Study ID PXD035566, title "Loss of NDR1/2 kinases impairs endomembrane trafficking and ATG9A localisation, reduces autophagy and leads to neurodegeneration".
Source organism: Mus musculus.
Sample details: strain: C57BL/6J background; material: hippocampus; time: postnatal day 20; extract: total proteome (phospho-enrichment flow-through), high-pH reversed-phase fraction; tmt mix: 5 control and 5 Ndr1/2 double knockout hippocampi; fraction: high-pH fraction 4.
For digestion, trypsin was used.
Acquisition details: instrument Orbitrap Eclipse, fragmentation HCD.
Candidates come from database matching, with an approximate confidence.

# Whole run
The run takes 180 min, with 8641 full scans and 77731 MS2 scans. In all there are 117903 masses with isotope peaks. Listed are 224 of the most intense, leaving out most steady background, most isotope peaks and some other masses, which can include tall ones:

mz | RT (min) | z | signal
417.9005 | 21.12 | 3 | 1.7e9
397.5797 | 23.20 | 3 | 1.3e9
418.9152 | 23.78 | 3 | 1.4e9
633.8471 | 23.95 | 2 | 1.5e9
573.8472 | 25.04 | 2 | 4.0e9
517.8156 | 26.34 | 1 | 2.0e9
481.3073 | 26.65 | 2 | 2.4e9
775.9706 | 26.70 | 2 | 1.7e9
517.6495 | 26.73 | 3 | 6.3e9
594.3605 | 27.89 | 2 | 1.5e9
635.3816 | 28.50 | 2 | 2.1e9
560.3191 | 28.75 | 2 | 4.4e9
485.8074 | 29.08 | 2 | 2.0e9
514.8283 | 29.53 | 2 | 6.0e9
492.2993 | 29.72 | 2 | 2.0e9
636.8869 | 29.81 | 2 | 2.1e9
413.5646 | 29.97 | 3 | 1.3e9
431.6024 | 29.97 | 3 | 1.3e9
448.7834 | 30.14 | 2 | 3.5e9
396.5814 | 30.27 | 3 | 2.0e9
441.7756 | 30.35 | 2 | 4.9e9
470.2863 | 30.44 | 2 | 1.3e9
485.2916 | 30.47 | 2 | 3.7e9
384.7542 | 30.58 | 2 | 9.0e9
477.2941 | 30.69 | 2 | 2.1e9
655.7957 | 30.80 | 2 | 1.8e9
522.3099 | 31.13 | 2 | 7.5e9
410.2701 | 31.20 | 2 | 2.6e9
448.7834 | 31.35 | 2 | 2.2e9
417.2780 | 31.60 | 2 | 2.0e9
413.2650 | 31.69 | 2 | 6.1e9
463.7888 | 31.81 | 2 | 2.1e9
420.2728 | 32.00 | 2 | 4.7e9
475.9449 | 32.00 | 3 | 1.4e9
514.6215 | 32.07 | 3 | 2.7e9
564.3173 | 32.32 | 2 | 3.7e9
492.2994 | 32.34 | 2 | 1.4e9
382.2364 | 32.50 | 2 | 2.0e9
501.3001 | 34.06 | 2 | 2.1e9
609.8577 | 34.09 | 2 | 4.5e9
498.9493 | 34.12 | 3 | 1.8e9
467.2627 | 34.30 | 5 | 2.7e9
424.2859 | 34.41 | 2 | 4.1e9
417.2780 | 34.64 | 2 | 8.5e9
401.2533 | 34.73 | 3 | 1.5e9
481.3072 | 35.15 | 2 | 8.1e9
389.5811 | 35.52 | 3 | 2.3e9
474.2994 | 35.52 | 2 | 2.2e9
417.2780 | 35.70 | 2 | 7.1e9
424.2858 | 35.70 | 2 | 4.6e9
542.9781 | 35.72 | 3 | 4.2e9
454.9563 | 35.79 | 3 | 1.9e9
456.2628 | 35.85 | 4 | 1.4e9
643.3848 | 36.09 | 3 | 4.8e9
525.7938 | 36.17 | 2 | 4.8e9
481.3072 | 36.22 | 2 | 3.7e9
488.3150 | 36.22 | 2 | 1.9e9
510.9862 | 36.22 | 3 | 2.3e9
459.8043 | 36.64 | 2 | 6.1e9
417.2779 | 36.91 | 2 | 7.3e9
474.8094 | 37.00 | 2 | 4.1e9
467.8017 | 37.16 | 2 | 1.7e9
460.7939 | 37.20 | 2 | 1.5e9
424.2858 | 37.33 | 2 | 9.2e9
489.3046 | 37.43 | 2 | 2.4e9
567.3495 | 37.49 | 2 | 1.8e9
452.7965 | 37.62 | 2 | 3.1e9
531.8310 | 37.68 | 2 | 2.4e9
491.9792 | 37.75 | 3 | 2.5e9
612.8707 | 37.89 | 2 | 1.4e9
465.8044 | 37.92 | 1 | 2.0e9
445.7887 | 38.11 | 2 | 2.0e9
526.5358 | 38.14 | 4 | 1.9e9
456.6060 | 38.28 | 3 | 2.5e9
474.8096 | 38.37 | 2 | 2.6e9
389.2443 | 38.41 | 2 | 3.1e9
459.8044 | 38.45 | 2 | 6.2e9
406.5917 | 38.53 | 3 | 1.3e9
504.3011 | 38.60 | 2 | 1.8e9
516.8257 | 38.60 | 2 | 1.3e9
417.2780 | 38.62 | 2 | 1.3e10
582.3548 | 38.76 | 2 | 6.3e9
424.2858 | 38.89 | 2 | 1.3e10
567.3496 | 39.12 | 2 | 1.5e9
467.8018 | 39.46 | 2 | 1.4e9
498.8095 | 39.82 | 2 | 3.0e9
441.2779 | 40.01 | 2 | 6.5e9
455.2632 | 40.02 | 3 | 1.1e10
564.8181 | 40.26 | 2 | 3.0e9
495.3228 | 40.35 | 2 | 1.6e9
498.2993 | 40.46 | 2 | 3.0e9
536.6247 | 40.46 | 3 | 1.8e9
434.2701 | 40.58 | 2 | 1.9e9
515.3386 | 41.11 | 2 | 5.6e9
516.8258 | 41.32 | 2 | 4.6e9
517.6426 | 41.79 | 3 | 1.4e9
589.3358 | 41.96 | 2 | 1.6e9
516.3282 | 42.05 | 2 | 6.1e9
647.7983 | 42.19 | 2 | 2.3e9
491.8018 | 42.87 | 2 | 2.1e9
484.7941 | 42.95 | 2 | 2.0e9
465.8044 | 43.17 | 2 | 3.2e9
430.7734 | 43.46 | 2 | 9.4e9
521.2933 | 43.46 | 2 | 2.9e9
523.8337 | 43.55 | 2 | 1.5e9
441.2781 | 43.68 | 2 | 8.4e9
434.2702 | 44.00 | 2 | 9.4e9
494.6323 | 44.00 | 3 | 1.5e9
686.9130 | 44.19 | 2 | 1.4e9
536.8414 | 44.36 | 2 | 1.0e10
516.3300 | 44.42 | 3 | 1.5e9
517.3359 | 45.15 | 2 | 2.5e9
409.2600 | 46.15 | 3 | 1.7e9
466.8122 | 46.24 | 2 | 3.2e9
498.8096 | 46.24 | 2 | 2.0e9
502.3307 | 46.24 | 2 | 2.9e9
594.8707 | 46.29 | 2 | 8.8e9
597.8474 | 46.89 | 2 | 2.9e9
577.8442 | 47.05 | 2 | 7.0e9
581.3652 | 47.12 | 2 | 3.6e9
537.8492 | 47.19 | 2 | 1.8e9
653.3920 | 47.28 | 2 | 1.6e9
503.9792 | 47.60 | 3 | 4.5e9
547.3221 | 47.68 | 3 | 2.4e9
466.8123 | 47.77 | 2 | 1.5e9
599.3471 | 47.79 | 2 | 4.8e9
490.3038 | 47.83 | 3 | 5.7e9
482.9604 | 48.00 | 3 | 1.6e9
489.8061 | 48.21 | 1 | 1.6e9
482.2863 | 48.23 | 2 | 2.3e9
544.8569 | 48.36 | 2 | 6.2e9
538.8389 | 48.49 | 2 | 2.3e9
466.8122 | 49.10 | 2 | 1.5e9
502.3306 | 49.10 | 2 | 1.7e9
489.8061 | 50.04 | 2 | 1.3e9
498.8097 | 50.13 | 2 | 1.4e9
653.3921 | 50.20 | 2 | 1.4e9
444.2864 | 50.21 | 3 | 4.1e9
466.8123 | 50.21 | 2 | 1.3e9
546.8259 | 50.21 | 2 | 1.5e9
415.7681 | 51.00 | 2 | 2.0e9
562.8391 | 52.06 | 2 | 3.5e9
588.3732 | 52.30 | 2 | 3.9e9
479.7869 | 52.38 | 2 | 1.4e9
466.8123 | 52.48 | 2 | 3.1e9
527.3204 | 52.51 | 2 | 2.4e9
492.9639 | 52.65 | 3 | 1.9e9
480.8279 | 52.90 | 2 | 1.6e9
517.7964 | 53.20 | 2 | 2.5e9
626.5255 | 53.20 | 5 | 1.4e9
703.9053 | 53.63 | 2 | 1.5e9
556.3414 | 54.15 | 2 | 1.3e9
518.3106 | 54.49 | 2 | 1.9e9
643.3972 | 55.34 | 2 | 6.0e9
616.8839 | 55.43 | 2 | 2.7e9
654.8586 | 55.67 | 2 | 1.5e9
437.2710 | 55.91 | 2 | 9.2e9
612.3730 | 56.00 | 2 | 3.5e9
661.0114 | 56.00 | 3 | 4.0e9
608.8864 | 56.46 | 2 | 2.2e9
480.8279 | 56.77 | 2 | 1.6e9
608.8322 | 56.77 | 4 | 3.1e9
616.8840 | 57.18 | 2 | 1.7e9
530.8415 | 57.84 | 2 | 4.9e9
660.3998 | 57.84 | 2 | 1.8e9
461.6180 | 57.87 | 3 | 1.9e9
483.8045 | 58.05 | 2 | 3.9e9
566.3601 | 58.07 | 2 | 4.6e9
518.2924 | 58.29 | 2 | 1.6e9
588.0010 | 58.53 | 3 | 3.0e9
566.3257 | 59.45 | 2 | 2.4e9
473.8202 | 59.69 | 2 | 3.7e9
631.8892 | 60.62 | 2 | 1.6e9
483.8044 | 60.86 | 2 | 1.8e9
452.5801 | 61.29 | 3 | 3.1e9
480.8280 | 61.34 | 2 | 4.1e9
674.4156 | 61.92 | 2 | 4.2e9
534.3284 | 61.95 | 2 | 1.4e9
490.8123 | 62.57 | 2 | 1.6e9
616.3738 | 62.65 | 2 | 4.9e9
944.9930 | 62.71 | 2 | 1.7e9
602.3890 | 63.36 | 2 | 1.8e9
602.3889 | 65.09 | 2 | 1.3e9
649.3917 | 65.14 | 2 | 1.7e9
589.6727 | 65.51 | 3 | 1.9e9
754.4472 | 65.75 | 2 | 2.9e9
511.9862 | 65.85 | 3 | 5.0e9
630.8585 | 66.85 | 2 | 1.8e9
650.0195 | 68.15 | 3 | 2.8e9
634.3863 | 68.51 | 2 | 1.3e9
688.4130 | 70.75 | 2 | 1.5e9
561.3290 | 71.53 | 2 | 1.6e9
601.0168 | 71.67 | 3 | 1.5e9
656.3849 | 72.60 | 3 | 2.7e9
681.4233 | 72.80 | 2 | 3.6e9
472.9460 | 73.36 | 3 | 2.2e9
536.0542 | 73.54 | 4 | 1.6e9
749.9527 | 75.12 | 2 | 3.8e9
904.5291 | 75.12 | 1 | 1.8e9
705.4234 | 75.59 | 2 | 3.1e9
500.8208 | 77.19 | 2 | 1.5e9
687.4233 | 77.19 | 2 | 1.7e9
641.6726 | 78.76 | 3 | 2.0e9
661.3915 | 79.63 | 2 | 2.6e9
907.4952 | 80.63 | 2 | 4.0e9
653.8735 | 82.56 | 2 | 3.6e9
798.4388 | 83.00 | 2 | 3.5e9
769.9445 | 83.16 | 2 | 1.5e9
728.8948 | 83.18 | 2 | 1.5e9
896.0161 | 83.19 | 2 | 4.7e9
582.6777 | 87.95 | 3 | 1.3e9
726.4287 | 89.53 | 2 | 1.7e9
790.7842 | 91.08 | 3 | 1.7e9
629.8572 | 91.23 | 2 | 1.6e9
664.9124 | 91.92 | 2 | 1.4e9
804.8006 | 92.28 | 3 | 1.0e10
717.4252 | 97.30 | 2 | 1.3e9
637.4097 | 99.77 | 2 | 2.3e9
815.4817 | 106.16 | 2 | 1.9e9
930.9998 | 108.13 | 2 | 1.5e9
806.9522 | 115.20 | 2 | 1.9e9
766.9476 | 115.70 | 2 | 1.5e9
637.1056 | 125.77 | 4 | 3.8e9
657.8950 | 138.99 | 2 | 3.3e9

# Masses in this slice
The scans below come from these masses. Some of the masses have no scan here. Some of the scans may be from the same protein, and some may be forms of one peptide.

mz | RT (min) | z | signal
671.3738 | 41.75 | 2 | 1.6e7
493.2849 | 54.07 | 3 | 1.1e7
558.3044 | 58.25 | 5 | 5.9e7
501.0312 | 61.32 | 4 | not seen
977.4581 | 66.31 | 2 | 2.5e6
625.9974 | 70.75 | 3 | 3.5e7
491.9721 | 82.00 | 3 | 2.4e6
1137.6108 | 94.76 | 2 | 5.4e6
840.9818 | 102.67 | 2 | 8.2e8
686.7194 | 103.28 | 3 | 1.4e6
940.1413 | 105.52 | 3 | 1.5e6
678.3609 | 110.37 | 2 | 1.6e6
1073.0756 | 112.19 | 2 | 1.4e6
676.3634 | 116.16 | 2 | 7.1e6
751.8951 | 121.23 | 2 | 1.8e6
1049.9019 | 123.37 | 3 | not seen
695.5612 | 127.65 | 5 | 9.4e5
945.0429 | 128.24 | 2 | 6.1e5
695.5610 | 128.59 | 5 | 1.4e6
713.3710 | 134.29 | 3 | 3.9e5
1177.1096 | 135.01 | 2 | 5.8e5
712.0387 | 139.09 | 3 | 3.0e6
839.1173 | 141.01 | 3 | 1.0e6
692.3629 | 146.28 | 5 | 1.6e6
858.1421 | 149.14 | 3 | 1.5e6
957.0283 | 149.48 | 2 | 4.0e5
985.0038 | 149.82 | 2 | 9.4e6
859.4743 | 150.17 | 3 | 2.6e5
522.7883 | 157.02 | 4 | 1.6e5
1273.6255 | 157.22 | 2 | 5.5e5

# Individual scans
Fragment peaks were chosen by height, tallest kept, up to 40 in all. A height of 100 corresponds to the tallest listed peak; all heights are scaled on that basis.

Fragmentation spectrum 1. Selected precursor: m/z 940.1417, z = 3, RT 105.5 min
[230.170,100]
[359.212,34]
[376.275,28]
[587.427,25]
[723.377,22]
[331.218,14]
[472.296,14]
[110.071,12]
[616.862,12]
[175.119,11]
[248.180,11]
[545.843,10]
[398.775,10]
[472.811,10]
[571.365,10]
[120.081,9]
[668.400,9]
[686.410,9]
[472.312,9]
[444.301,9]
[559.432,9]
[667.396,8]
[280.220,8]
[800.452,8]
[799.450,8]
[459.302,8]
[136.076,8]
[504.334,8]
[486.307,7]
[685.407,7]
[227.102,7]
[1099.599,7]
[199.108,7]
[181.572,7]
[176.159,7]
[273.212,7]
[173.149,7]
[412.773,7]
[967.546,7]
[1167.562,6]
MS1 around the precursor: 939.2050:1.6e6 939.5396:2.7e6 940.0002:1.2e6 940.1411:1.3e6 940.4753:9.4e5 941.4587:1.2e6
Assignment: (+229.16)-K(+229.16)PGM(+15.99)FFNPEESELDLTYGNR
Certainty: low
Source protein: Glucose-6-phosphate 1-dehydrogenase X (G6pdx, Q00612), if the peptide is right
Peak labels:
  175.119 y1 +R
  723.377 y6
  1167.562 y10
  587.427 b1 +(+229.16)-K(+229.16)
  559.432 a1
  120.081 Imm-F
  136.076 Imm-Y
  230.170 tag ion

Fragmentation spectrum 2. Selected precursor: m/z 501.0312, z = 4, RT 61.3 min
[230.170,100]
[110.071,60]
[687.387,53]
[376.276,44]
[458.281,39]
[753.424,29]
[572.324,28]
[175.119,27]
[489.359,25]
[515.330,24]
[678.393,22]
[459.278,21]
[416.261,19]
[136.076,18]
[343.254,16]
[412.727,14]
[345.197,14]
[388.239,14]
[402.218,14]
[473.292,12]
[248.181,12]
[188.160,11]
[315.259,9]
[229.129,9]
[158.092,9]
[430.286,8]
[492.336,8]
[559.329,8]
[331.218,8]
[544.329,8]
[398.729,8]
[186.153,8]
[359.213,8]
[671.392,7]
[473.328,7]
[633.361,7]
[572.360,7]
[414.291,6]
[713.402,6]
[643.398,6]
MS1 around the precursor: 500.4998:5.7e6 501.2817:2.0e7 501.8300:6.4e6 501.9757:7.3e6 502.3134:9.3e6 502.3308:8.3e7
Assignment: (+229.16)-LDNVM(+15.99)LDRDGHIK(+229.16) via the M+1 peak
Certainty: fairly high
Source protein: Protein kinase C delta type (Prkcd, P28867)
Peak labels:
  376.276 y1 +K(+229.16)
  489.359 y2 +I
  343.254 b1 +(+229.16)-L
  458.281 b2 +D
  572.324 b3 +N
  671.392 b4 +V
  315.259 a1
  430.286 a2
  544.329 a3
  643.398 a4
  110.071 Imm-H
  230.170 tag ion

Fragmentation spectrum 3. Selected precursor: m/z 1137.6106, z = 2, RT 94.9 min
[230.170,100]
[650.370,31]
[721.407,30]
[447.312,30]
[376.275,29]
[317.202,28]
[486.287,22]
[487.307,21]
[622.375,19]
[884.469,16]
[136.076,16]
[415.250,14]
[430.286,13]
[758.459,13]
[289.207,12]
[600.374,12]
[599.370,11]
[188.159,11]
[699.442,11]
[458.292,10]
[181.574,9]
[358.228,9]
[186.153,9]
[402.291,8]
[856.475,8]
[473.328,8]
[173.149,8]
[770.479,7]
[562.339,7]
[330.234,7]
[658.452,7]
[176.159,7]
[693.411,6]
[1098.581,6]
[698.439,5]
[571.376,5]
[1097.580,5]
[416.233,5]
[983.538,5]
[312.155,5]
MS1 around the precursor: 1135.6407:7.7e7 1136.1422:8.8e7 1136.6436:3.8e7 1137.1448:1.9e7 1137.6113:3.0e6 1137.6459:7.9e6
Assignment: (+229.16)-SLGYAYVNYQQPVDAK(+229.16)
Certainty: high
Source protein: Poly(A) binding protein, cytoplasmic 1-like 2A (Pabpc1l2a, A0ABA7IW68)
Peak labels:
  376.275 y1 +K(+229.16)
  447.312 y2 +A
  562.339 y3 +D
  758.459 y5 +PV
  317.202 b1 +(+229.16)-S
  430.286 b2 +L
  487.307 b3 +G
  650.370 b4 +Y
  721.407 b5 +A
  884.469 b6 +Y
  983.538 b7 +V
  1097.580 b8 +N
  289.207 a1
  402.291 a2
  622.375 a4
  693.411 a5
  856.475 a6
  312.155 int PVD
  136.076 Imm-Y
  230.170 tag ion
  1098.581 b8 isotope

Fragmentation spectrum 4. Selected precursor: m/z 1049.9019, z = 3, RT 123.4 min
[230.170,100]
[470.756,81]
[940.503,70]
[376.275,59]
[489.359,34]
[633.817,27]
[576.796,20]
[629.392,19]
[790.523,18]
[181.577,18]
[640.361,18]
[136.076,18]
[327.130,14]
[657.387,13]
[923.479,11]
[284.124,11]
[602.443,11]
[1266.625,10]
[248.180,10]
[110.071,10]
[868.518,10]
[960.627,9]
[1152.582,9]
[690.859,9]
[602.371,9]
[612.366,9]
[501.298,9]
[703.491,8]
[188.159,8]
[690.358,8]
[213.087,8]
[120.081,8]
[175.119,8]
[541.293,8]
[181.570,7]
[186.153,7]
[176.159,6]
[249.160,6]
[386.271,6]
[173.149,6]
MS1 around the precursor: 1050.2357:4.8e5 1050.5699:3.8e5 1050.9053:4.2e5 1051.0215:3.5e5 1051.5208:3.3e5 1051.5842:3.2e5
Assignment: (+229.16)-RDGVPADPDNIYLTTGASDGISTILK(+229.16)
Certainty: high
Source protein: Alanine aminotransferase 2 (Gpt2, Q8BGT5)
Peak labels:
  376.275 y1 +K(+229.16)
  489.359 y2 +L
  602.443 y3 +I
  703.491 y4 +T
  790.523 y5 +S
  960.627 y7 +GI
  386.271 b1 +(+229.16)-R
  501.298 b2 +D
  657.387 b4 +GV
  940.503 b7 +PAD
  470.756 b7++
  1152.582 b9 +PD
  576.796 b9++
  1266.625 b10 +N
  633.817 b10++
  690.358 b11++ +I
  541.293 b3-NH3
  640.361 b4-NH3
  923.479 b7-NH3
  629.392 a4
  213.087 int DP
  284.124 int PAD
  327.130 int PDN
  136.076 Imm-Y
  230.170 tag ion
  690.859 b11++ isotope

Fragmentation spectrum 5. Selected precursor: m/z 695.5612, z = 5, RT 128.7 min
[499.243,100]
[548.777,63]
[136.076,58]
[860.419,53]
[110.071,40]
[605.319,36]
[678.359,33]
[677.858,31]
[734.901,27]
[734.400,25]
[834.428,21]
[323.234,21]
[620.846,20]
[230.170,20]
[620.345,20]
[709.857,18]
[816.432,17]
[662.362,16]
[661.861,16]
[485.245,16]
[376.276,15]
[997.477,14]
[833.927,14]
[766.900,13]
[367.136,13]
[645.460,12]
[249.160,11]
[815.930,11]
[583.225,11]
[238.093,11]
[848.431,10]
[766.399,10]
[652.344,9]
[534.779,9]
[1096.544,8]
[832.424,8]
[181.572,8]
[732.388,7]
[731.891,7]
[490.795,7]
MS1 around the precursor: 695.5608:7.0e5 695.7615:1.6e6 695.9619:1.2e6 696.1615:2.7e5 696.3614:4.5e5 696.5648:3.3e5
Assignment: (+229.16)-VEESGEHVILGTGELYLDC(+57.02)VM(+15.99)HDLRK(+229.16)
Certainty: fairly high
Source protein: 116 kDa U5 small nuclear ribonucleoprotein component (Eftud2, O08810)
Peak labels:
  376.276 y1 +K(+229.16)
  645.460 y3 +LR
  323.234 y3++
  652.344 y8++
  709.857 y9++ +D
  766.399 y10++ +L
  860.419 b6
  997.477 b7 +H
  499.243 b7++
  1096.544 b8 +V
  548.777 b8++
  605.319 b9++ +I
  661.861 b10++ +L
  833.927 b14++
  620.345 y8-CH4SO++
  677.858 y9-CH4SO++
  734.400 y10-CH4SO++
  731.891 b12-H2O++
  832.424 a6
  110.071 Imm-H
  136.076 Imm-Y
  230.170 tag ion
  620.846 y8-CH4SO++ isotope
  662.362 b10++ isotope
  678.359 y9-CH4SO++ isotope
  732.388 b12-H2O++ isotope
  734.901 y10-CH4SO++ isotope
  766.900 y10++ isotope
  834.428 b14++ isotope

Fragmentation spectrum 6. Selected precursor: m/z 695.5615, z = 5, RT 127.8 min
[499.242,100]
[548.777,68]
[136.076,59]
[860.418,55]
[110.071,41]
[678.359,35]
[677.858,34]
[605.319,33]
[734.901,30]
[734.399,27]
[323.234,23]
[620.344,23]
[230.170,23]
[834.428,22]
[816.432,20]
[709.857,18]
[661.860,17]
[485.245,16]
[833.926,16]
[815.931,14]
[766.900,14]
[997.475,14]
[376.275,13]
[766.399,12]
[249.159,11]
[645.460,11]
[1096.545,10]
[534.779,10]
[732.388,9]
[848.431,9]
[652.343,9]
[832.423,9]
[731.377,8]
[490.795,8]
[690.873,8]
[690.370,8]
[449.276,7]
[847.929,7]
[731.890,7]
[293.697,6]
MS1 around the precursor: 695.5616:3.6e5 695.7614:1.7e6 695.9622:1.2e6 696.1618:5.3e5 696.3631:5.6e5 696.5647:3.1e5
The same precursor as scan 5. Shared peaks include that scan's b10++, b14++, y1, y3, y3++, y8++, y9++ and y10++.
Assignment: (+229.16)-VEESGEHVILGTGELYLDC(+57.02)VM(+15.99)HDLRK(+229.16)
Certainty: high
Source protein: 116 kDa U5 small nuclear ribonucleoprotein component (Eftud2, O08810)
Peak labels:
  376.275 y1 +K(+229.16)
  645.460 y3 +LR
  323.234 y3++
  449.276 y5++ +HD
  652.343 y8++ +C(+57.02)VM(+15.99)
  709.857 y9++ +D
  766.399 y10++ +L
  847.929 y11++ +Y
  731.377 b5
  860.418 b6 +E
  997.475 b7 +H
  499.242 b7++
  1096.545 b8 +V
  548.777 b8++
  605.319 b9++ +I
  661.860 b10++ +L
  690.370 b11++ +G
  833.926 b14++ +TGE
  620.344 y8-CH4SO++
  677.858 y9-CH4SO++
  734.399 y10-CH4SO++
  815.931 y11-CH4SO++
  731.890 b12-H2O++
  832.423 a6
  110.071 Imm-H
  136.076 Imm-Y
  230.170 tag ion
  678.359 y9-CH4SO++ isotope
  690.873 b11++ isotope
  732.388 b12-H2O++ isotope
  734.901 y10-CH4SO++ isotope
  766.900 y10++ isotope
  816.432 y11-CH4SO++ isotope
  834.428 b14++ isotope
  848.431 y11++ isotope

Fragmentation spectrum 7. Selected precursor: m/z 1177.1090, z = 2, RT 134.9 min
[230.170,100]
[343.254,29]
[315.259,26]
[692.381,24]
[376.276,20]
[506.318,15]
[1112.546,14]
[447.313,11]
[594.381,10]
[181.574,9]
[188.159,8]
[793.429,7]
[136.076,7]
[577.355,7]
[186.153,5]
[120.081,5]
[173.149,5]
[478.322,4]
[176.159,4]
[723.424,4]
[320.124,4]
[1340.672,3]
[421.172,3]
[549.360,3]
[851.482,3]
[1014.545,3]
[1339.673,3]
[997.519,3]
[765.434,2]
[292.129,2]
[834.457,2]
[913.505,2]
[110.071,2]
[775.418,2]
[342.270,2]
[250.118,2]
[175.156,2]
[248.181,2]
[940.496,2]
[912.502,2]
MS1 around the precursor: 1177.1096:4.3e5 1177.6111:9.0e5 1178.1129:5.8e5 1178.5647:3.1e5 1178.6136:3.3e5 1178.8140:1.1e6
Assignment: (+229.16)-IYADTFGDINYQEFAK(+229.16)
Certainty: high
Source protein: 116 kDa U5 small nuclear ribonucleoprotein component (Eftud2, O08810)
Peak labels:
  376.276 y1 +K(+229.16)
  447.313 y2 +A
  594.381 y3 +F
  723.424 y4 +E
  851.482 y5 +Q
  1014.545 y6 +Y
  343.254 b1 +(+229.16)-I
  506.318 b2 +Y
  577.355 b3 +A
  692.381 b4 +D
  793.429 b5 +T
  940.496 b6 +F
  997.519 b7 +G
  1112.546 b8 +D
  1339.673 b10 +IN
  834.457 y5-NH3
  775.418 b5-H2O
  315.259 a1
  478.322 a2
  549.360 a3
  765.434 a5
  912.502 a6
  292.129 int YQ
  320.124 int FGD
  421.172 int YQE
  120.081 Imm-F
  136.076 Imm-Y
  230.170 tag ion
  913.505 a6 isotope
  1340.672 b10 isotope

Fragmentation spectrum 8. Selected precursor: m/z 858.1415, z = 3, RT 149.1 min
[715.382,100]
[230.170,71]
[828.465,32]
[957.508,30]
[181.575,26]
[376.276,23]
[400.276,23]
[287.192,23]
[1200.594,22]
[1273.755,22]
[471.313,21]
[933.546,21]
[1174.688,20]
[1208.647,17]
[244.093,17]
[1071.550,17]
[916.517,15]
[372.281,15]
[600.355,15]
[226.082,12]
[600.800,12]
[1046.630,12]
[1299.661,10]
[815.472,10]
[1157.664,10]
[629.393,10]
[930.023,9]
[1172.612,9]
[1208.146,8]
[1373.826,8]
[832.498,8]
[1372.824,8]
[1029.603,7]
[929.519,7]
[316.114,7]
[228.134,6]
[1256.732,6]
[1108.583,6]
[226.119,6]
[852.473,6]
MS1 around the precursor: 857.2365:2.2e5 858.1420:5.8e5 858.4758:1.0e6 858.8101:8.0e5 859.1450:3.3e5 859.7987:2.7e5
Assignment: (+229.16)-GLAEDIENEVVQITWNRK(+229.16)
Certainty: high
Source protein: 116 kDa U5 small nuclear ribonucleoprotein component (Eftud2, O08810)
Peak labels:
  376.276 y1 +K(+229.16)
  832.498 y4 +WNR
  933.546 y5 +T
  1046.630 y6 +I
  1174.688 y7 +Q
  1273.755 y8 +V
  1372.824 y9 +V
  929.519 y13++
  287.192 b1 +(+229.16)-G
  400.276 b2 +L
  471.313 b3 +A
  600.355 b4 +E
  715.382 b5 +D
  828.465 b6 +I
  957.508 b7 +E
  1071.550 b8 +N
  1200.594 b9 +E
  1299.661 b10 +V
  629.393 y3-NH3
  815.472 y4-NH3
  916.517 y5-NH3
  1029.603 y6-NH3
  1157.664 y7-NH3
  1256.732 y8-NH3
  372.281 a2
  852.473 p-NH3+++
  226.082 int EN-H2O
  228.134 int VQ
  244.093 int EN
  316.114 int AED
  230.170 tag ion
  930.023 y13++ isotope
  1373.826 y9 isotope

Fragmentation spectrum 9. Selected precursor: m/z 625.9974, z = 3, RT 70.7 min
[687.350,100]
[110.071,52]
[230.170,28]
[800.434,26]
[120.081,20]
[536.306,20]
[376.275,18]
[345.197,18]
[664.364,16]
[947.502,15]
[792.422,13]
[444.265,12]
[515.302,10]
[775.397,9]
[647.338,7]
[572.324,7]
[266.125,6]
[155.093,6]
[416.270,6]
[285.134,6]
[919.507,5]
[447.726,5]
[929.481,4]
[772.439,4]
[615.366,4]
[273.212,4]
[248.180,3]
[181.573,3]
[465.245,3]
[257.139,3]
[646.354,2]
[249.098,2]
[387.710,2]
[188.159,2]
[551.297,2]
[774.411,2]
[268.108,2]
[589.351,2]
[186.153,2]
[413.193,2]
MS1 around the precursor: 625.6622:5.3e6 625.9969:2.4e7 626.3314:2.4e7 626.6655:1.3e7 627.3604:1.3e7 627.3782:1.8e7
Assignment: (+229.16)-DVAGDIFHQQC(+57.02)K(+229.16)
Certainty: high
Source protein: Glucose-6-phosphate 1-dehydrogenase X (G6pdx, Q00612)
Peak labels:
  376.275 y1 +K(+229.16)
  536.306 y2 +C(+57.02)
  664.364 y3 +Q
  792.422 y4 +Q
  929.481 y5 +H
  465.245 y5++
  345.197 b1 +(+229.16)-D
  444.265 b2 +V
  515.302 b3 +A
  572.324 b4 +G
  687.350 b5 +D
  800.434 b6 +I
  947.502 b7 +F
  646.354 y3-H2O
  647.338 y3-NH3
  774.411 y4-H2O
  775.397 y4-NH3
  416.270 a2
  772.439 a6
  919.507 a7
  257.139 int FH-CO
  266.125 int HQ
  285.134 int FH
  413.193 int FHQ
  110.071 Imm-H
  120.081 Imm-F
  230.170 tag ion

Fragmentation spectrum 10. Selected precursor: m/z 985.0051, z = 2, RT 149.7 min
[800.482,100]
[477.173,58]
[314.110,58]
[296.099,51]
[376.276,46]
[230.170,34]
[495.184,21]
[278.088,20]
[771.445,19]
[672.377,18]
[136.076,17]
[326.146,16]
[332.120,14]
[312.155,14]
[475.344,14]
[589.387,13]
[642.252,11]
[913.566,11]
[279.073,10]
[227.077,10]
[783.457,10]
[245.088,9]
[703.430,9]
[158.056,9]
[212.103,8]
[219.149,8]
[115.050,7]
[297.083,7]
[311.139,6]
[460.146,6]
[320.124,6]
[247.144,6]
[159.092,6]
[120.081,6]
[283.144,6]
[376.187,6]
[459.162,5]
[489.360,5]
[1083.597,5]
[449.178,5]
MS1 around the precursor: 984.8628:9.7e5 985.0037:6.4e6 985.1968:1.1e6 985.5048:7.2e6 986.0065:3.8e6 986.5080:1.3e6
Assignment: unknown

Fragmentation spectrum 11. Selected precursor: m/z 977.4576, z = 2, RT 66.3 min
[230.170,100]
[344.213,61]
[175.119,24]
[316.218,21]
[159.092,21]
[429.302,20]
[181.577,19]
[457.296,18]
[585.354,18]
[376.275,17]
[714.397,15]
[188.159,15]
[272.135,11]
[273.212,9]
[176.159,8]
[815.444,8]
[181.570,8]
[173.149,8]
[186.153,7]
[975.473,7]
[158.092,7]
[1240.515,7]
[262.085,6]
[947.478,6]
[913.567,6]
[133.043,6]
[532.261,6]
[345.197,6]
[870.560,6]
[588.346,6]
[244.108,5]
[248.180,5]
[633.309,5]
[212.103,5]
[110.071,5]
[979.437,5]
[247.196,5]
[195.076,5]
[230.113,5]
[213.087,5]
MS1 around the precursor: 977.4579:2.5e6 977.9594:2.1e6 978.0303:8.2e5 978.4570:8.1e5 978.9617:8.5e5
Assignment: (+229.16)-NIQETC(+57.02)MSQTGWNR
Certainty: high
Source protein: Glucose-6-phosphate 1-dehydrogenase X (G6pdx, Q00612)
Peak labels:
  175.119 y1 +R
  532.261 y4 +GWN
  633.309 y5 +T
  979.437 y8 +MSQ
  1240.515 y10 +TC(+57.02)
  344.213 b1 +(+229.16)-N
  457.296 b2 +I
  585.354 b3 +Q
  714.397 b4 +E
  815.444 b5 +T
  975.473 b6 +C(+57.02)
  158.092 y1-NH3
  272.135 y2-NH3
  316.218 a1
  429.302 a2
  947.478 a6
  212.103 int QT-H2O
  230.113 int QT
  244.108 int GW
  262.085 int TC(+57.02)
  133.043 Imm-C(cam)
  159.092 Imm-W
  230.170 tag ion

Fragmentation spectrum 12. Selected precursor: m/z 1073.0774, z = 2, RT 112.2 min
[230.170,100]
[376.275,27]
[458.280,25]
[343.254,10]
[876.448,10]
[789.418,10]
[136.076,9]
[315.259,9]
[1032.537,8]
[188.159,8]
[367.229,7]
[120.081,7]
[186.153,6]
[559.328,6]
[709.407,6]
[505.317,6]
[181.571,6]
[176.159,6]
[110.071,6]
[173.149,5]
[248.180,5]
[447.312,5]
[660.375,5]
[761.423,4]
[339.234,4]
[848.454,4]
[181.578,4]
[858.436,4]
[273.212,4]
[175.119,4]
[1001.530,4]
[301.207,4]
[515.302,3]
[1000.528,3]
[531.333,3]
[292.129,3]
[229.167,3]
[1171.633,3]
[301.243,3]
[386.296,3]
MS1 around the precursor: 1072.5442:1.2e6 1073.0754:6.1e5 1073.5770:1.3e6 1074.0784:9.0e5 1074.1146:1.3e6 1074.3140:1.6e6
Assignment: (+229.16)-LDTTESVGIYQGFEK(+229.16)
Certainty: high
Source protein: Protein kinase C delta type (Prkcd, P28867)
Peak labels:
  376.275 y1 +K(+229.16)
  505.317 y2 +E
  709.407 y4 +GF
  1000.528 y6 +YQ
  343.254 b1 +(+229.16)-L
  458.280 b2 +D
  559.328 b3 +T
  660.375 b4 +T
  789.418 b5 +E
  876.448 b6 +S
  1032.537 b8 +VG
  858.436 b6-H2O
  315.259 a1
  531.333 a3
  761.423 a5
  848.454 a6
  292.129 int YQ
  120.081 Imm-F
  136.076 Imm-Y
  230.170 tag ion
  1001.530 y6 isotope

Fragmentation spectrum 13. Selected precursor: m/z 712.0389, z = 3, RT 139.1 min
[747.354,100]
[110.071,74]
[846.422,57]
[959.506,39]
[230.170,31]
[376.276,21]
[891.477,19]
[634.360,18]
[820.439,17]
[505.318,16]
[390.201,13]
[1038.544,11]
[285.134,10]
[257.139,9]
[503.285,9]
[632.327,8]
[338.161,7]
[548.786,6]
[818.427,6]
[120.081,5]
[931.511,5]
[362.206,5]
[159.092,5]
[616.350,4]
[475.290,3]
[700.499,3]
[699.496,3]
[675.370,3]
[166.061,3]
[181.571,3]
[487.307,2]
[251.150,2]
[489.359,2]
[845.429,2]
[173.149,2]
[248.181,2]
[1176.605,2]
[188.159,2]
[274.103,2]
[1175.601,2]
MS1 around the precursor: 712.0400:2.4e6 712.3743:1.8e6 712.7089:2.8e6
Assignment: (+229.16)-C(+57.02)IEDVIHFAWEEK(+229.16)
Certainty: high
Source protein: Alanine aminotransferase 2 (Gpt2, Q8BGT5)
Peak labels:
  376.276 y1 +K(+229.16)
  505.318 y2 +E
  634.360 y3 +E
  820.439 y4 +W
  891.477 y5 +A
  1038.544 y6 +F
  1175.601 y7 +H
  390.201 b1 +(+229.16)-C(+57.02)
  503.285 b2 +I
  632.327 b3 +E
  747.354 b4 +D
  846.422 b5 +V
  959.506 b6 +I
  548.786 b7++ +H
  487.307 y2-H2O
  616.350 y3-H2O
  362.206 a1
  475.290 a2
  818.427 a5
  931.511 a6
  251.150 int IH
  257.139 int HF-CO
  285.134 int HF
  110.071 Imm-H
  120.081 Imm-F
  159.092 Imm-W
  230.170 tag ion
  1176.605 y7 isotope

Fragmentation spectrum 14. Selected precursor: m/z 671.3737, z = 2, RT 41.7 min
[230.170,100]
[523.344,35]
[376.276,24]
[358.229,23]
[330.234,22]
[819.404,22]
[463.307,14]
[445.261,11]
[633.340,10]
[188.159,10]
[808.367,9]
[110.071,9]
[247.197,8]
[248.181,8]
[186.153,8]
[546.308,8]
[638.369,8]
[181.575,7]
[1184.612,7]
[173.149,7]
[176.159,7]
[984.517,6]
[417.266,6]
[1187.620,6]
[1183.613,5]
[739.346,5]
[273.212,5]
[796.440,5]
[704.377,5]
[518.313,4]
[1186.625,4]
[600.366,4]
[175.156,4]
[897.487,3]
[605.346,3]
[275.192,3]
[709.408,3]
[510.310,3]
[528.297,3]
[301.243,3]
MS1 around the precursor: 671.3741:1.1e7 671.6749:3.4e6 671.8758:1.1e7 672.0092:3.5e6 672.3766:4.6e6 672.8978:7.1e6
Assignment: (+229.16)-QSTSADFK(+229.16)
Certainty: high
Source protein: Poly(A) binding protein, cytoplasmic 1-like 2A (Pabpc1l2a, A0ABA7IW68)
Peak labels:
  376.276 y1 +K(+229.16)
  523.344 y2 +F
  638.369 y3 +D
  709.408 y4 +A
  796.440 y5 +S
  897.487 y6 +T
  984.517 y7 +S
  358.229 b1 +(+229.16)-Q
  445.261 b2 +S
  546.308 b3 +T
  633.340 b4 +S
  704.377 b5 +A
  819.404 b6 +D
  528.297 b3-H2O
  330.234 a1
  417.266 a2
  518.313 a3
  605.346 a4
  230.170 tag ion

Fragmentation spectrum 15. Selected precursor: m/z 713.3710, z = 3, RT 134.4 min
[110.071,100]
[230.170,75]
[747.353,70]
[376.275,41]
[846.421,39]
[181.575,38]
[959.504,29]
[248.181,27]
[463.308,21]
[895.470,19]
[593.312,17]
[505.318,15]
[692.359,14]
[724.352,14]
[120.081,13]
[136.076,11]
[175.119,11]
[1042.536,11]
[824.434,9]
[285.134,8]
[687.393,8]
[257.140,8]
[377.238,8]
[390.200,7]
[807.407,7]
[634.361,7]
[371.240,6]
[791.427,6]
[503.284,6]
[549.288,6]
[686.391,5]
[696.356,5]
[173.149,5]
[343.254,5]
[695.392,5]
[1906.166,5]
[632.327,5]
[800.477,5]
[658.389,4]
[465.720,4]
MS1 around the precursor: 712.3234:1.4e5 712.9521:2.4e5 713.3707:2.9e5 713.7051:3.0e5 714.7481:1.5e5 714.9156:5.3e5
Against scan 13, the neutral mass is about 4.00 Da heavier. The peaks in common include scan 13's b2, b3, b4, b5, b6, y1, y2 and y3. Shifted by that mass: scan 13's y4 to 824.434, y5 to 895.470, y6 to 1042.536.
Assignment: (+229.16)-C(+57.02)IEDVIHFAW(+3.99)EEK(+229.16)
Certainty: fairly high
Source protein: Alanine aminotransferase 2 (Gpt2, Q8BGT5)
Peak labels:
  376.275 y1 +K(+229.16)
  505.318 y2 +E
  634.361 y3 +E
  824.434 y4 +W(+3.99)
  895.470 y5 +A
  1042.536 y6 +F
  390.200 b1 +(+229.16)-C(+57.02)
  503.284 b2 +I
  632.327 b3 +E
  747.353 b4 +D
  846.421 b5 +V
  959.504 b6 +I
  807.407 y4-NH3
  257.140 int HF-CO
  285.134 int HF
  110.071 Imm-H
  120.081 Imm-F
  230.170 tag ion

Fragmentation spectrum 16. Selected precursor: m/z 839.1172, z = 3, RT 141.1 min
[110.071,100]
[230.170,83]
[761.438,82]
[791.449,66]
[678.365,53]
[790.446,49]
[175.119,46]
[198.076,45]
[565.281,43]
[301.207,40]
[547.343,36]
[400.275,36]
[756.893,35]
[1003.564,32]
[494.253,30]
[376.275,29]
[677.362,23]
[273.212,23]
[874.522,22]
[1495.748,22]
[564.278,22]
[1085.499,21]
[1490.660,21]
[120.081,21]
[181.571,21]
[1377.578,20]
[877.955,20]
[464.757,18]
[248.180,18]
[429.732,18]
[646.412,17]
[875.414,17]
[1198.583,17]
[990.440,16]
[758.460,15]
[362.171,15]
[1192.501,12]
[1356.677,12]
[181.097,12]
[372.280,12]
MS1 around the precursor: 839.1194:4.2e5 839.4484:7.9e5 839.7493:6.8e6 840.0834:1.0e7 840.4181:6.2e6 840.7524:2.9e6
Assignment: (+229.16)-ALLDRGESPYYM(+15.99)LNRDK(+229.16)
Certainty: low
Source protein: Gag-Pol polyprotein (A0A240FAT1), if the peptide is right
Peak labels:
  376.275 y1 +K(+229.16)
  761.438 y4 +NRD
  874.522 y5 +L
  301.207 b1 +(+229.16)-A
  877.955 b13++
  1003.564 y6-H2O
  273.212 a1
  230.170 tag ion
Apparently also in the isolation window: (+229.16)-YGDILHVINASDDEWWQAR (3+), giving y1 175.119, b3 565.281, b4 678.365, b5 791.449, y6 875.414, y7 990.440, y9 1192.501, y11 1377.578, y12 1490.660

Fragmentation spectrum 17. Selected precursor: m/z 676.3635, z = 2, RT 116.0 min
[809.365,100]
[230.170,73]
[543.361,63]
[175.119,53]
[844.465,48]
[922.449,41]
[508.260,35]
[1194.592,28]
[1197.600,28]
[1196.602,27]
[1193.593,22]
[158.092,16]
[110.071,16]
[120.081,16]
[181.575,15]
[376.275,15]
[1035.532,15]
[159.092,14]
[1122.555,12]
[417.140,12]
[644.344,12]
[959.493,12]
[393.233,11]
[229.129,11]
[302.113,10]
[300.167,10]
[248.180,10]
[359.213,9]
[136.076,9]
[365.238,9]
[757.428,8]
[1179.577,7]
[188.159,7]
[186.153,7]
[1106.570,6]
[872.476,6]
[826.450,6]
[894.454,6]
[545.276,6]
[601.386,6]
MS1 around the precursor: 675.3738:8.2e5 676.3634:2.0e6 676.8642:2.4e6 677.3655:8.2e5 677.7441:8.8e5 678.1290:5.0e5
Assignment: (+229.16)-YDWDLLAAR
Certainty: high
Source protein: 116 kDa U5 small nuclear ribonucleoprotein component (Eftud2, O08810)
Peak labels:
  175.119 y1 +R
  543.361 y5
  844.465 y7 +WD
  959.493 y8 +D
  393.233 b1 +(+229.16)-Y
  508.260 b2 +D
  809.365 b4 +WD
  922.449 b5 +L
  1035.532 b6 +L
  1106.570 b7 +A
  158.092 y1-NH3
  229.129 y2-NH3
  300.167 y3-NH3
  826.450 y7-H2O
  365.238 a1
  894.454 a5
  302.113 int DW
  417.140 int DWD
  136.076 Imm-Y
  159.092 Imm-W
  230.170 tag ion

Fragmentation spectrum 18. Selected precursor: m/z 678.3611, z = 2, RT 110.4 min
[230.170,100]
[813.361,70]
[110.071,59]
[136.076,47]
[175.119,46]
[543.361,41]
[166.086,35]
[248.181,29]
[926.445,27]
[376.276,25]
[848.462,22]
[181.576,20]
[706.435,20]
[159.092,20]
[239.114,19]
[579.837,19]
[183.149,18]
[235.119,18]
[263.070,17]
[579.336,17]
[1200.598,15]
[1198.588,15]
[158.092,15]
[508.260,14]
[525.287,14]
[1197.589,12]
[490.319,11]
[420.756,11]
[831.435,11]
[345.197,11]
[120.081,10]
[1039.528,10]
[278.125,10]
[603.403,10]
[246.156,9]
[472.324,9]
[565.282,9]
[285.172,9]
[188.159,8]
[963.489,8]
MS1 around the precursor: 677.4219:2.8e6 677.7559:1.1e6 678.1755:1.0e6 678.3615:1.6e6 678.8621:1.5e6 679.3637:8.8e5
Compared with scan 17, the neutral mass is about 4.00 Da heavier. Shared peaks include scan 17's b2, y1 and y5. Shifted by that mass: scan 17's b4 to 813.361, b5 to 926.445, b6 to 1039.528, y7 to 848.462, y8 to 963.489.
Assignment: (+229.16)-YDW(+3.99)DLLAAR
Certainty: fairly high
Source protein: 116 kDa U5 small nuclear ribonucleoprotein component (Eftud2, O08810)
Peak labels:
  175.119 y1 +R
  246.156 y2 +A
  543.361 y5 +LLA
  848.462 y7 +W(+3.99)D
  963.489 y8 +D
  508.260 b2 +(+229.16)-YD
  813.361 b4 +W(+3.99)D
  926.445 b5 +L
  1039.528 b6 +L
  158.092 y1-NH3
  831.435 y7-NH3
  136.076 Imm-Y
  159.092 Imm-W
  230.170 tag ion

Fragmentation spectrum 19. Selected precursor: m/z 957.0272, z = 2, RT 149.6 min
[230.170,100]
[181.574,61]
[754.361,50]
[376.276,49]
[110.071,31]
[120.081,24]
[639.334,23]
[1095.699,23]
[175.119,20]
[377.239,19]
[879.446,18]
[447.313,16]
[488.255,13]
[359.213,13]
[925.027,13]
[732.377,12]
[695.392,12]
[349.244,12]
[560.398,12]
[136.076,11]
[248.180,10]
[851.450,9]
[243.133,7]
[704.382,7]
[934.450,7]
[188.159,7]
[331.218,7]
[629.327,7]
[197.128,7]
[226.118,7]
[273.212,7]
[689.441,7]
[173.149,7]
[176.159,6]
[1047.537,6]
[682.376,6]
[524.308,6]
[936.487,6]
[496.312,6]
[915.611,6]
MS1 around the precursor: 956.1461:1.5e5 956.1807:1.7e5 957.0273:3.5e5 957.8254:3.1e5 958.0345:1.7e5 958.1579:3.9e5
Assignment: (+229.16)-FFDDPM(+15.99)LLELAK(+229.16)
Certainty: high
Source protein: 116 kDa U5 small nuclear ribonucleoprotein component (Eftud2, O08810)
Peak labels:
  376.276 y1 +K(+229.16)
  447.313 y2 +A
  560.398 y3 +L
  689.441 y4 +E
  915.611 y6 +LL
  377.239 b1 +(+229.16)-F
  524.308 b2 +F
  639.334 b3 +D
  754.361 b4 +D
  1095.699 y8-CH4SO
  934.450 b6-CH4SO
  1047.537 b7-CH4SO
  349.244 a1
  496.312 a2
  925.027 p-CH4SO++
  120.081 Imm-F
  230.170 tag ion

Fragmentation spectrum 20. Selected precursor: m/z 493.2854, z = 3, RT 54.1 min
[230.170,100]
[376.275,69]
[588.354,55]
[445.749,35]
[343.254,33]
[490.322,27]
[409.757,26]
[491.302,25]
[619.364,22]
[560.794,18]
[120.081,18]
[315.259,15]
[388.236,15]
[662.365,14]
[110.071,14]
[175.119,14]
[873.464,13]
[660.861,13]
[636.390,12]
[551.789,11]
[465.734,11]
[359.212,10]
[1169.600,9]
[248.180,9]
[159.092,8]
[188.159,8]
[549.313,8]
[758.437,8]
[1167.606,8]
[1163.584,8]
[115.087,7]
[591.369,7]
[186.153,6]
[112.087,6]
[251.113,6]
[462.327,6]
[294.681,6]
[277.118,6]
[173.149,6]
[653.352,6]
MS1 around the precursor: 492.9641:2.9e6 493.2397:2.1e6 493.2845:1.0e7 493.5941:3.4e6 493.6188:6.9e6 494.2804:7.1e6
Assignment: (+229.16)-LFERDPDK(+229.16)
Certainty: high
Source protein: Protein kinase C delta type (Prkcd, P28867)
Peak labels:
  376.275 y1 +K(+229.16)
  491.302 y2 +D
  588.354 y3 +P
  294.681 y3++
  343.254 b1 +(+229.16)-L
  490.322 b2 +F
  619.364 b3 +E
  388.236 b4++ +R
  445.749 b5++ +D
  551.789 b7++ +PD
  758.437 b4-NH3
  873.464 b5-NH3
  315.259 a1
  462.327 a2
  591.369 a3
  277.118 int FE
  112.087 Imm-R-NH3
  120.081 Imm-F
  230.170 tag ion

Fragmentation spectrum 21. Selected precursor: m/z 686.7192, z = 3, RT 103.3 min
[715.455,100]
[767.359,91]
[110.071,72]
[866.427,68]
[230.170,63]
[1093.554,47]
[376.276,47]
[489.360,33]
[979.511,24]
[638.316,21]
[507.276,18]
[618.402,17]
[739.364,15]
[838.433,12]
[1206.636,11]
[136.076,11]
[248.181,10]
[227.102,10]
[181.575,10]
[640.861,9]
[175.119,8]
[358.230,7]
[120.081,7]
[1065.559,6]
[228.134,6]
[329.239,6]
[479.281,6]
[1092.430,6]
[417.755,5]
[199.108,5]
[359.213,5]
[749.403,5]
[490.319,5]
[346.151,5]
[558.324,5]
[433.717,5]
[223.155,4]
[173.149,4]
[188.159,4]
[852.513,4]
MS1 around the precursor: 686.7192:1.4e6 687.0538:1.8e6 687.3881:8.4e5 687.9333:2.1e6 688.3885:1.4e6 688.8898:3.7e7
Assignment: (+229.16)-GGYMEVINLHPEIK(+229.16)
Certainty: high
Source protein: Alanine aminotransferase 2 (Gpt2, Q8BGT5)
Peak labels:
  376.276 y1 +K(+229.16)
  489.360 y2 +I
  618.402 y3 +E
  715.455 y4 +P
  358.230 y4++
  852.513 y5 +H
  507.276 b3 +(+229.16)-GGY
  638.316 b4 +M
  767.359 b5 +E
  866.427 b6 +V
  979.511 b7 +I
  1093.554 b8 +N
  1206.636 b9 +L
  417.755 y5-H2O++
  479.281 a3
  739.364 a5
  838.433 a6
  1065.559 a8
  199.108 int PE-CO
  227.102 int PE
  228.134 int IN
  110.071 Imm-H
  136.076 Imm-Y
  230.170 tag ion

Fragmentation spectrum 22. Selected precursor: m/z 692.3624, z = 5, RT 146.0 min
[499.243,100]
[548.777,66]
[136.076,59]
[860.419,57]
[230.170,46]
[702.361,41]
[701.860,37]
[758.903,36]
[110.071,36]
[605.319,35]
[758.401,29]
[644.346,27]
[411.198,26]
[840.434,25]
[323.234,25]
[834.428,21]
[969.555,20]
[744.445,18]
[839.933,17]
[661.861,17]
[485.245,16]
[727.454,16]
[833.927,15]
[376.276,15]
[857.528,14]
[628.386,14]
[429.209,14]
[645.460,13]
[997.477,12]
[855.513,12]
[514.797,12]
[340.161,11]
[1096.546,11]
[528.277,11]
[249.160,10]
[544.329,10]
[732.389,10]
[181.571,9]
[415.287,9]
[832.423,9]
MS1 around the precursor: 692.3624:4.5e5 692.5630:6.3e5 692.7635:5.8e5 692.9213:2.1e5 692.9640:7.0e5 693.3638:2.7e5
Against scan 5, the neutral mass is about 15.99 Da lighter. The peaks in common include scan 5's b8, b8++, b9++, b10++, b14++, y1, y3 and y3++. Moved by the same mass, divided by the ion's charge: scan 5's y8++ to 644.346, y9++ to 701.860, y10++ to 758.401.
Assignment: (+229.16)-VEESGEHVILGTGELYLDC(+57.02)VMHDLRK(+229.16)
Certainty: high
Source protein: 116 kDa U5 small nuclear ribonucleoprotein component (Eftud2, O08810)
Peak labels:
  376.276 y1 +K(+229.16)
  645.460 y3 +LR
  323.234 y3++
  514.797 y6++ +MHD
  644.346 y8++ +C(+57.02)V
  701.860 y9++ +D
  758.401 y10++ +L
  839.933 y11++ +Y
  860.419 b6
  997.477 b7 +H
  499.243 b7++
  1096.546 b8 +V
  548.777 b8++
  605.319 b9++ +I
  661.861 b10++ +L
  833.927 b14++
  832.423 a6
  110.071 Imm-H
  136.076 Imm-Y
  230.170 tag ion
  702.361 y9++ isotope
  758.903 y10++ isotope
  834.428 b14++ isotope
  840.434 y11++ isotope

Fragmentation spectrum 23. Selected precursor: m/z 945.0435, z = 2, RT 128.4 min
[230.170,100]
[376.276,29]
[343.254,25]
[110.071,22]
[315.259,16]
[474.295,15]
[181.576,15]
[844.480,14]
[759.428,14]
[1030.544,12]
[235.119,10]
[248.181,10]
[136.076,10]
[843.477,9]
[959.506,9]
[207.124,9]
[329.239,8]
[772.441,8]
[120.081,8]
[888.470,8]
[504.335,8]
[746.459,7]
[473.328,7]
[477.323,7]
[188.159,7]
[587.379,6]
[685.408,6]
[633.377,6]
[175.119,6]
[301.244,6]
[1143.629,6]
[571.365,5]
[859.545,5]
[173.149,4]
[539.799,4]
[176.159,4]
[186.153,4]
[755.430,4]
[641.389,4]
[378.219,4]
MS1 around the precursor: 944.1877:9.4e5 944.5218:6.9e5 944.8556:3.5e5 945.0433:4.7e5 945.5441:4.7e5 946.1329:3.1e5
Assignment: (+229.16)-IMLGDEAALLEQK(+229.16)
Certainty: high
Source protein: Nuclear pore complex protein Nup85 (Nup85, Q8R480)
Peak labels:
  376.276 y1 +K(+229.16)
  504.335 y2 +Q
  633.377 y3 +E
  746.459 y4 +L
  859.545 y5 +L
  343.254 b1 +(+229.16)-I
  474.295 b2 +M
  587.379 b3 +L
  759.428 b5 +GD
  888.470 b6 +E
  959.506 b7 +A
  1030.544 b8 +A
  1143.629 b9 +L
  315.259 a1
  230.170 tag ion
Apparently also in the isolation window: (+229.16)-VLENSAPHLLDVDADSGLLYTK(+229.16) (3+), giving y2 477.323, b3 571.365, b4 685.408, b5 772.441, b6 843.477

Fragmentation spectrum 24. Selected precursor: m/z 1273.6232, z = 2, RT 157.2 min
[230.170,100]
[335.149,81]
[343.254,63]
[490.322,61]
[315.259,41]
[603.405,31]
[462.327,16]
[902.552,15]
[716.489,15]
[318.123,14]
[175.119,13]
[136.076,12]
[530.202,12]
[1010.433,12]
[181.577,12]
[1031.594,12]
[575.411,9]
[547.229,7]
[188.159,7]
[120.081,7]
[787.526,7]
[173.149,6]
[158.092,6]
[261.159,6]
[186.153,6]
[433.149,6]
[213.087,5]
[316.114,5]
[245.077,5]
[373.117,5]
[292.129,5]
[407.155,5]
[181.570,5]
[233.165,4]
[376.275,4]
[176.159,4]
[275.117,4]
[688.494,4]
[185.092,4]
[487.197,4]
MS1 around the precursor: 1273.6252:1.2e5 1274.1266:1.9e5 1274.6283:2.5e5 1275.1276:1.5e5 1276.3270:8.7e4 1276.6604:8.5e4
Assignment: (+229.16)-LFLLADEVYQDNVYSPDC(+57.02)R
Certainty: high
Source protein: Alanine aminotransferase 2 (Gpt2, Q8BGT5)
Peak labels:
  175.119 y1 +R
  335.149 y2 +C(+57.02)
  547.229 y4 +PD
  1010.433 y8
  343.254 b1 +(+229.16)-L
  490.322 b2 +F
  603.405 b3 +L
  716.489 b4 +L
  787.526 b5 +A
  902.552 b6 +D
  1031.594 b7 +E
  158.092 y1-NH3
  318.123 y2-NH3
  433.149 y3-NH3
  530.202 y4-NH3
  315.259 a1
  462.327 a2
  575.411 a3
  688.494 a4
  185.092 int SP
  213.087 int PD
  233.165 int FL-CO
  245.077 int DE
  261.159 int FL
  292.129 int YQ
  316.114 int ADE
  373.117 int PDC(+57.02)
  407.155 int YQD
  120.081 Imm-F
  136.076 Imm-Y
  230.170 tag ion

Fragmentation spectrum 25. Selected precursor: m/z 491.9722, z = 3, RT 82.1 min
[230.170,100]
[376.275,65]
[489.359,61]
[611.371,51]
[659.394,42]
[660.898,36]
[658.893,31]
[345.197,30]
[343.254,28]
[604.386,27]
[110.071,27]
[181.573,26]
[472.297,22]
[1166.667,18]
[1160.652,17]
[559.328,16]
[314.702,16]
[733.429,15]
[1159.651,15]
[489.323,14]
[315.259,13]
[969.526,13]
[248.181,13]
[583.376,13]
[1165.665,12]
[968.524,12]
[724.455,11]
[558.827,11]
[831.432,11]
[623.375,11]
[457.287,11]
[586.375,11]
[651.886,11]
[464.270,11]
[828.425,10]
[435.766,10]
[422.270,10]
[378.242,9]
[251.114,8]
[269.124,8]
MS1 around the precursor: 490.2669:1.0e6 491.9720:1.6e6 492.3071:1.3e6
Assignment: (+229.16)-LERLEDLK(+229.16)
Certainty: high
Source protein: Gag-Pol polyprotein (A0A240FAT1)
Peak labels:
  376.275 y1 +K(+229.16)
  489.359 y2 +L
  604.386 y3 +D
  733.429 y4 +E
  343.254 b1 +(+229.16)-L
  472.297 b2 +E
  314.702 b3++ +R
  435.766 b5++ +LE
  586.375 y3-H2O
  611.371 b3-NH3
  724.455 b4-NH3
  968.524 b6-NH3
  315.259 a1
  230.170 tag ion
  969.526 b6-NH3 isotope

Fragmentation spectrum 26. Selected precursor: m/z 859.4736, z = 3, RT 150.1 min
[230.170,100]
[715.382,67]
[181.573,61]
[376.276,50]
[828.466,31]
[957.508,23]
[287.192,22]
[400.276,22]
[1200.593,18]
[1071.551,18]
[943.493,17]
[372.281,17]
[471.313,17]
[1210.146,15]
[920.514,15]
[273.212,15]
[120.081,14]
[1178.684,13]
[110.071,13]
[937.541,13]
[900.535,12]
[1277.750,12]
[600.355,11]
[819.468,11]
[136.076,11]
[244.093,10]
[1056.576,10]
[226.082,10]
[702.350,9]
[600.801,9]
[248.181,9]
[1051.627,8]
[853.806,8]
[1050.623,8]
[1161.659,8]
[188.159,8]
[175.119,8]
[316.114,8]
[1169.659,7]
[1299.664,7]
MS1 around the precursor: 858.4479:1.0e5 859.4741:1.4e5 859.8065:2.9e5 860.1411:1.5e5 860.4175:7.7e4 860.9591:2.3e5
Compared with scan 8, this peptide measures about 4.00 Da heavier. Recurring here: scan 8's b4, b5, b6, b7, b8, b9, b10 and y1. Shifted by that mass: that scan's y5 to 937.541, y6 to 1050.623, y7 to 1178.684, y8 to 1277.750.
Assignment: (+229.16)-GLAEDIENEVVQITW(+3.99)NRK(+229.16)
Certainty: fairly high
Source protein: 116 kDa U5 small nuclear ribonucleoprotein component (Eftud2, O08810)
Peak labels:
  376.276 y1 +K(+229.16)
  937.541 y5
  1050.623 y6 +I
  1178.684 y7 +Q
  1277.750 y8 +V
  287.192 b1 +(+229.16)-G
  400.276 b2 +L
  471.313 b3 +A
  600.355 b4 +E
  715.382 b5 +D
  828.466 b6 +I
  957.508 b7 +E
  1071.551 b8 +N
  1200.593 b9 +E
  1299.664 b10 +V
  819.468 y4-NH3
  920.514 y5-NH3
  1161.659 y7-NH3
  372.281 a2
  853.806 p-NH3+++
  226.082 int EN-H2O
  244.093 int EN
  316.114 int AED
  230.170 tag ion
  1051.627 y6 isotope

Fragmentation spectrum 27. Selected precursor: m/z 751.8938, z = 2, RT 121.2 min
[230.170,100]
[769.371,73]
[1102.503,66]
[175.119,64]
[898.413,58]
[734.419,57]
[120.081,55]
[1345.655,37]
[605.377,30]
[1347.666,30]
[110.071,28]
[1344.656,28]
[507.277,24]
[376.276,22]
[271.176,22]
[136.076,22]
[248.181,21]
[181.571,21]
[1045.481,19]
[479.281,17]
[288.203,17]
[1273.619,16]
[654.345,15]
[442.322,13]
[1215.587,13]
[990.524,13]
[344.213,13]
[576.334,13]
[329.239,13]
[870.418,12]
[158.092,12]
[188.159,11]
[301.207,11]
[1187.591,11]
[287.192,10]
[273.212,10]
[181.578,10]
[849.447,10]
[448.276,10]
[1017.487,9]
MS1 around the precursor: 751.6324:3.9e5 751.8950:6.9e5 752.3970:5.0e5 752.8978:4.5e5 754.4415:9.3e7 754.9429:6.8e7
Assignment: (+229.16)-GGYFDEFGIIR
Certainty: high
Source protein: Glucose-6-phosphate 1-dehydrogenase X (G6pdx, Q00612) (or a close relative)
Peak labels:
  175.119 y1 +R
  288.203 y2 +I
  605.377 y5 +FGI
  734.419 y6 +E
  849.447 y7 +D
  287.192 b1 +(+229.16)-G
  344.213 b2 +G
  507.277 b3 +Y
  654.345 b4 +F
  769.371 b5 +D
  898.413 b6 +E
  1045.481 b7 +F
  1102.503 b8 +G
  1215.587 b9 +I
  158.092 y1-NH3
  271.176 y2-NH3
  479.281 a3
  870.418 a6
  1017.487 a7
  1187.591 a9
  120.081 Imm-F
  136.076 Imm-Y
  230.170 tag ion

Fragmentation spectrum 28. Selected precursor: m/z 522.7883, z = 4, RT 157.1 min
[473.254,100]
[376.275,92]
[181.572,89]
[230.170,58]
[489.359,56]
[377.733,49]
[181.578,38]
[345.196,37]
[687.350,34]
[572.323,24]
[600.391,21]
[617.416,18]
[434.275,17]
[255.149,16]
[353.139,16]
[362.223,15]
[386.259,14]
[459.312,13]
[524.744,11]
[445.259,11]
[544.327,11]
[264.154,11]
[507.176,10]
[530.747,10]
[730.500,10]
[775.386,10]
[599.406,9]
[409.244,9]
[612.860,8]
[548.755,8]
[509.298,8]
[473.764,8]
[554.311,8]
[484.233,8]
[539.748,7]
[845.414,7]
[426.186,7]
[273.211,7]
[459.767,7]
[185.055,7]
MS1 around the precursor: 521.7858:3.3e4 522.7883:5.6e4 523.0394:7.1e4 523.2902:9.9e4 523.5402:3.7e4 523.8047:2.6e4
Assignment: not identified

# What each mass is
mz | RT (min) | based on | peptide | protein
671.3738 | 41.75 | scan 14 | (+229.16)-QSTSADFK(+229.16) | Pabpc1l2a
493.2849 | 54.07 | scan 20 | (+229.16)-LFERDPDK(+229.16) | Prkcd
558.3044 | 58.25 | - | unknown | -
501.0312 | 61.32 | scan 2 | (+229.16)-LDNVM(+15.99)LDRDGHIK(+229.16) via the M+1 peak | Prkcd
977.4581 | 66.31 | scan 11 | (+229.16)-NIQETC(+57.02)MSQTGWNR | G6pdx
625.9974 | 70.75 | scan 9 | (+229.16)-DVAGDIFHQQC(+57.02)K(+229.16) | G6pdx
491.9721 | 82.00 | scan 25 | (+229.16)-LERLEDLK(+229.16) | Gag-Pol polyprotein (A0A240FAT1)
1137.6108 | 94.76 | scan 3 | (+229.16)-SLGYAYVNYQQPVDAK(+229.16) | Pabpc1l2a
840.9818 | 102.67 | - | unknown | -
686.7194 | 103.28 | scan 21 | (+229.16)-GGYMEVINLHPEIK(+229.16) | Gpt2
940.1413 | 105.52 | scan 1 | (+229.16)-K(+229.16)PGM(+15.99)FFNPEESELDLTYGNR (uncertain) | G6pdx, if the peptide is right
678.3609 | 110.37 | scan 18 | (+229.16)-YDW(+3.99)DLLAAR | Eftud2
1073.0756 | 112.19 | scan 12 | (+229.16)-LDTTESVGIYQGFEK(+229.16) | Prkcd
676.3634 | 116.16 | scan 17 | (+229.16)-YDWDLLAAR | Eftud2
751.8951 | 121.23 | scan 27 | (+229.16)-GGYFDEFGIIR | G6pdx (or a close relative)
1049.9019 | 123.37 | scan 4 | (+229.16)-RDGVPADPDNIYLTTGASDGISTILK(+229.16) | Gpt2
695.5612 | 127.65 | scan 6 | (+229.16)-VEESGEHVILGTGELYLDC(+57.02)VM(+15.99)HDLRK(+229.16) | Eftud2
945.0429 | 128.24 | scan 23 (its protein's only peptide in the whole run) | (+229.16)-IMLGDEAALLEQK(+229.16) | Nup85 (rests on one peptide)
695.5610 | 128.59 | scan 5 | (+229.16)-VEESGEHVILGTGELYLDC(+57.02)VM(+15.99)HDLRK(+229.16) | Eftud2
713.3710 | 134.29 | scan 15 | (+229.16)-C(+57.02)IEDVIHFAW(+3.99)EEK(+229.16) | Gpt2
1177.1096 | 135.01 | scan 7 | (+229.16)-IYADTFGDINYQEFAK(+229.16) | Eftud2
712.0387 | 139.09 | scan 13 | (+229.16)-C(+57.02)IEDVIHFAWEEK(+229.16) | Gpt2
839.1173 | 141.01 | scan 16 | (+229.16)-ALLDRGESPYYM(+15.99)LNRDK(+229.16) (uncertain) | Gag-Pol polyprotein (A0A240FAT1), if the peptide is right
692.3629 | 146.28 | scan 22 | (+229.16)-VEESGEHVILGTGELYLDC(+57.02)VMHDLRK(+229.16) | Eftud2
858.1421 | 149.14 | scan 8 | (+229.16)-GLAEDIENEVVQITWNRK(+229.16) | Eftud2
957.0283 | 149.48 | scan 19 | (+229.16)-FFDDPM(+15.99)LLELAK(+229.16) | Eftud2
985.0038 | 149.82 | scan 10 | unknown | -
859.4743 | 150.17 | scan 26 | (+229.16)-GLAEDIENEVVQITW(+3.99)NRK(+229.16) | Eftud2
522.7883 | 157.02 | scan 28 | unknown | -
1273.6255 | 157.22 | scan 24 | (+229.16)-LFLLADEVYQDNVYSPDC(+57.02)R | Gpt2

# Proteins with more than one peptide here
- Scans 2, 12 and 20: 3 peptides of Protein kinase C delta type (Prkcd, P28867). These scans cover residues 302-316, 474-486 and 580-587 of its 674 residues.
- Scans 3 and 14: 2 peptides of Poly(A) binding protein, cytoplasmic 1-like 2A (Pabpc1l2a, A0ABA7IW68). These scans cover residues 71-86 and 209-216 of its 229 residues.
- Scans 4, 13, 15, 21 and 24: 4 peptides of Alanine aminotransferase 2 (Gpt2, Q8BGT5). These scans cover residues 170-195, 280-311 and 350-363 of its 522 residues.
- Scans 5, 6, 7, 8, 17, 18, 19, 22 and 26: 5 peptides of 116 kDa U5 small nuclear ribonucleoprotein component (Eftud2, O08810). These scans cover residues 325-340, 620-645, 694-711, 721-729 and 951-962 of its 971 residues.
- Scans 9, 11 and 27: 3 peptides of Glucose-6-phosphate 1-dehydrogenase X (G6pdx, Q00612). These scans cover residues 153-166, 247-257 and 375-386 of its 515 residues. 1 of the peptides could also come from a close relative. Scan 1 may belong here too.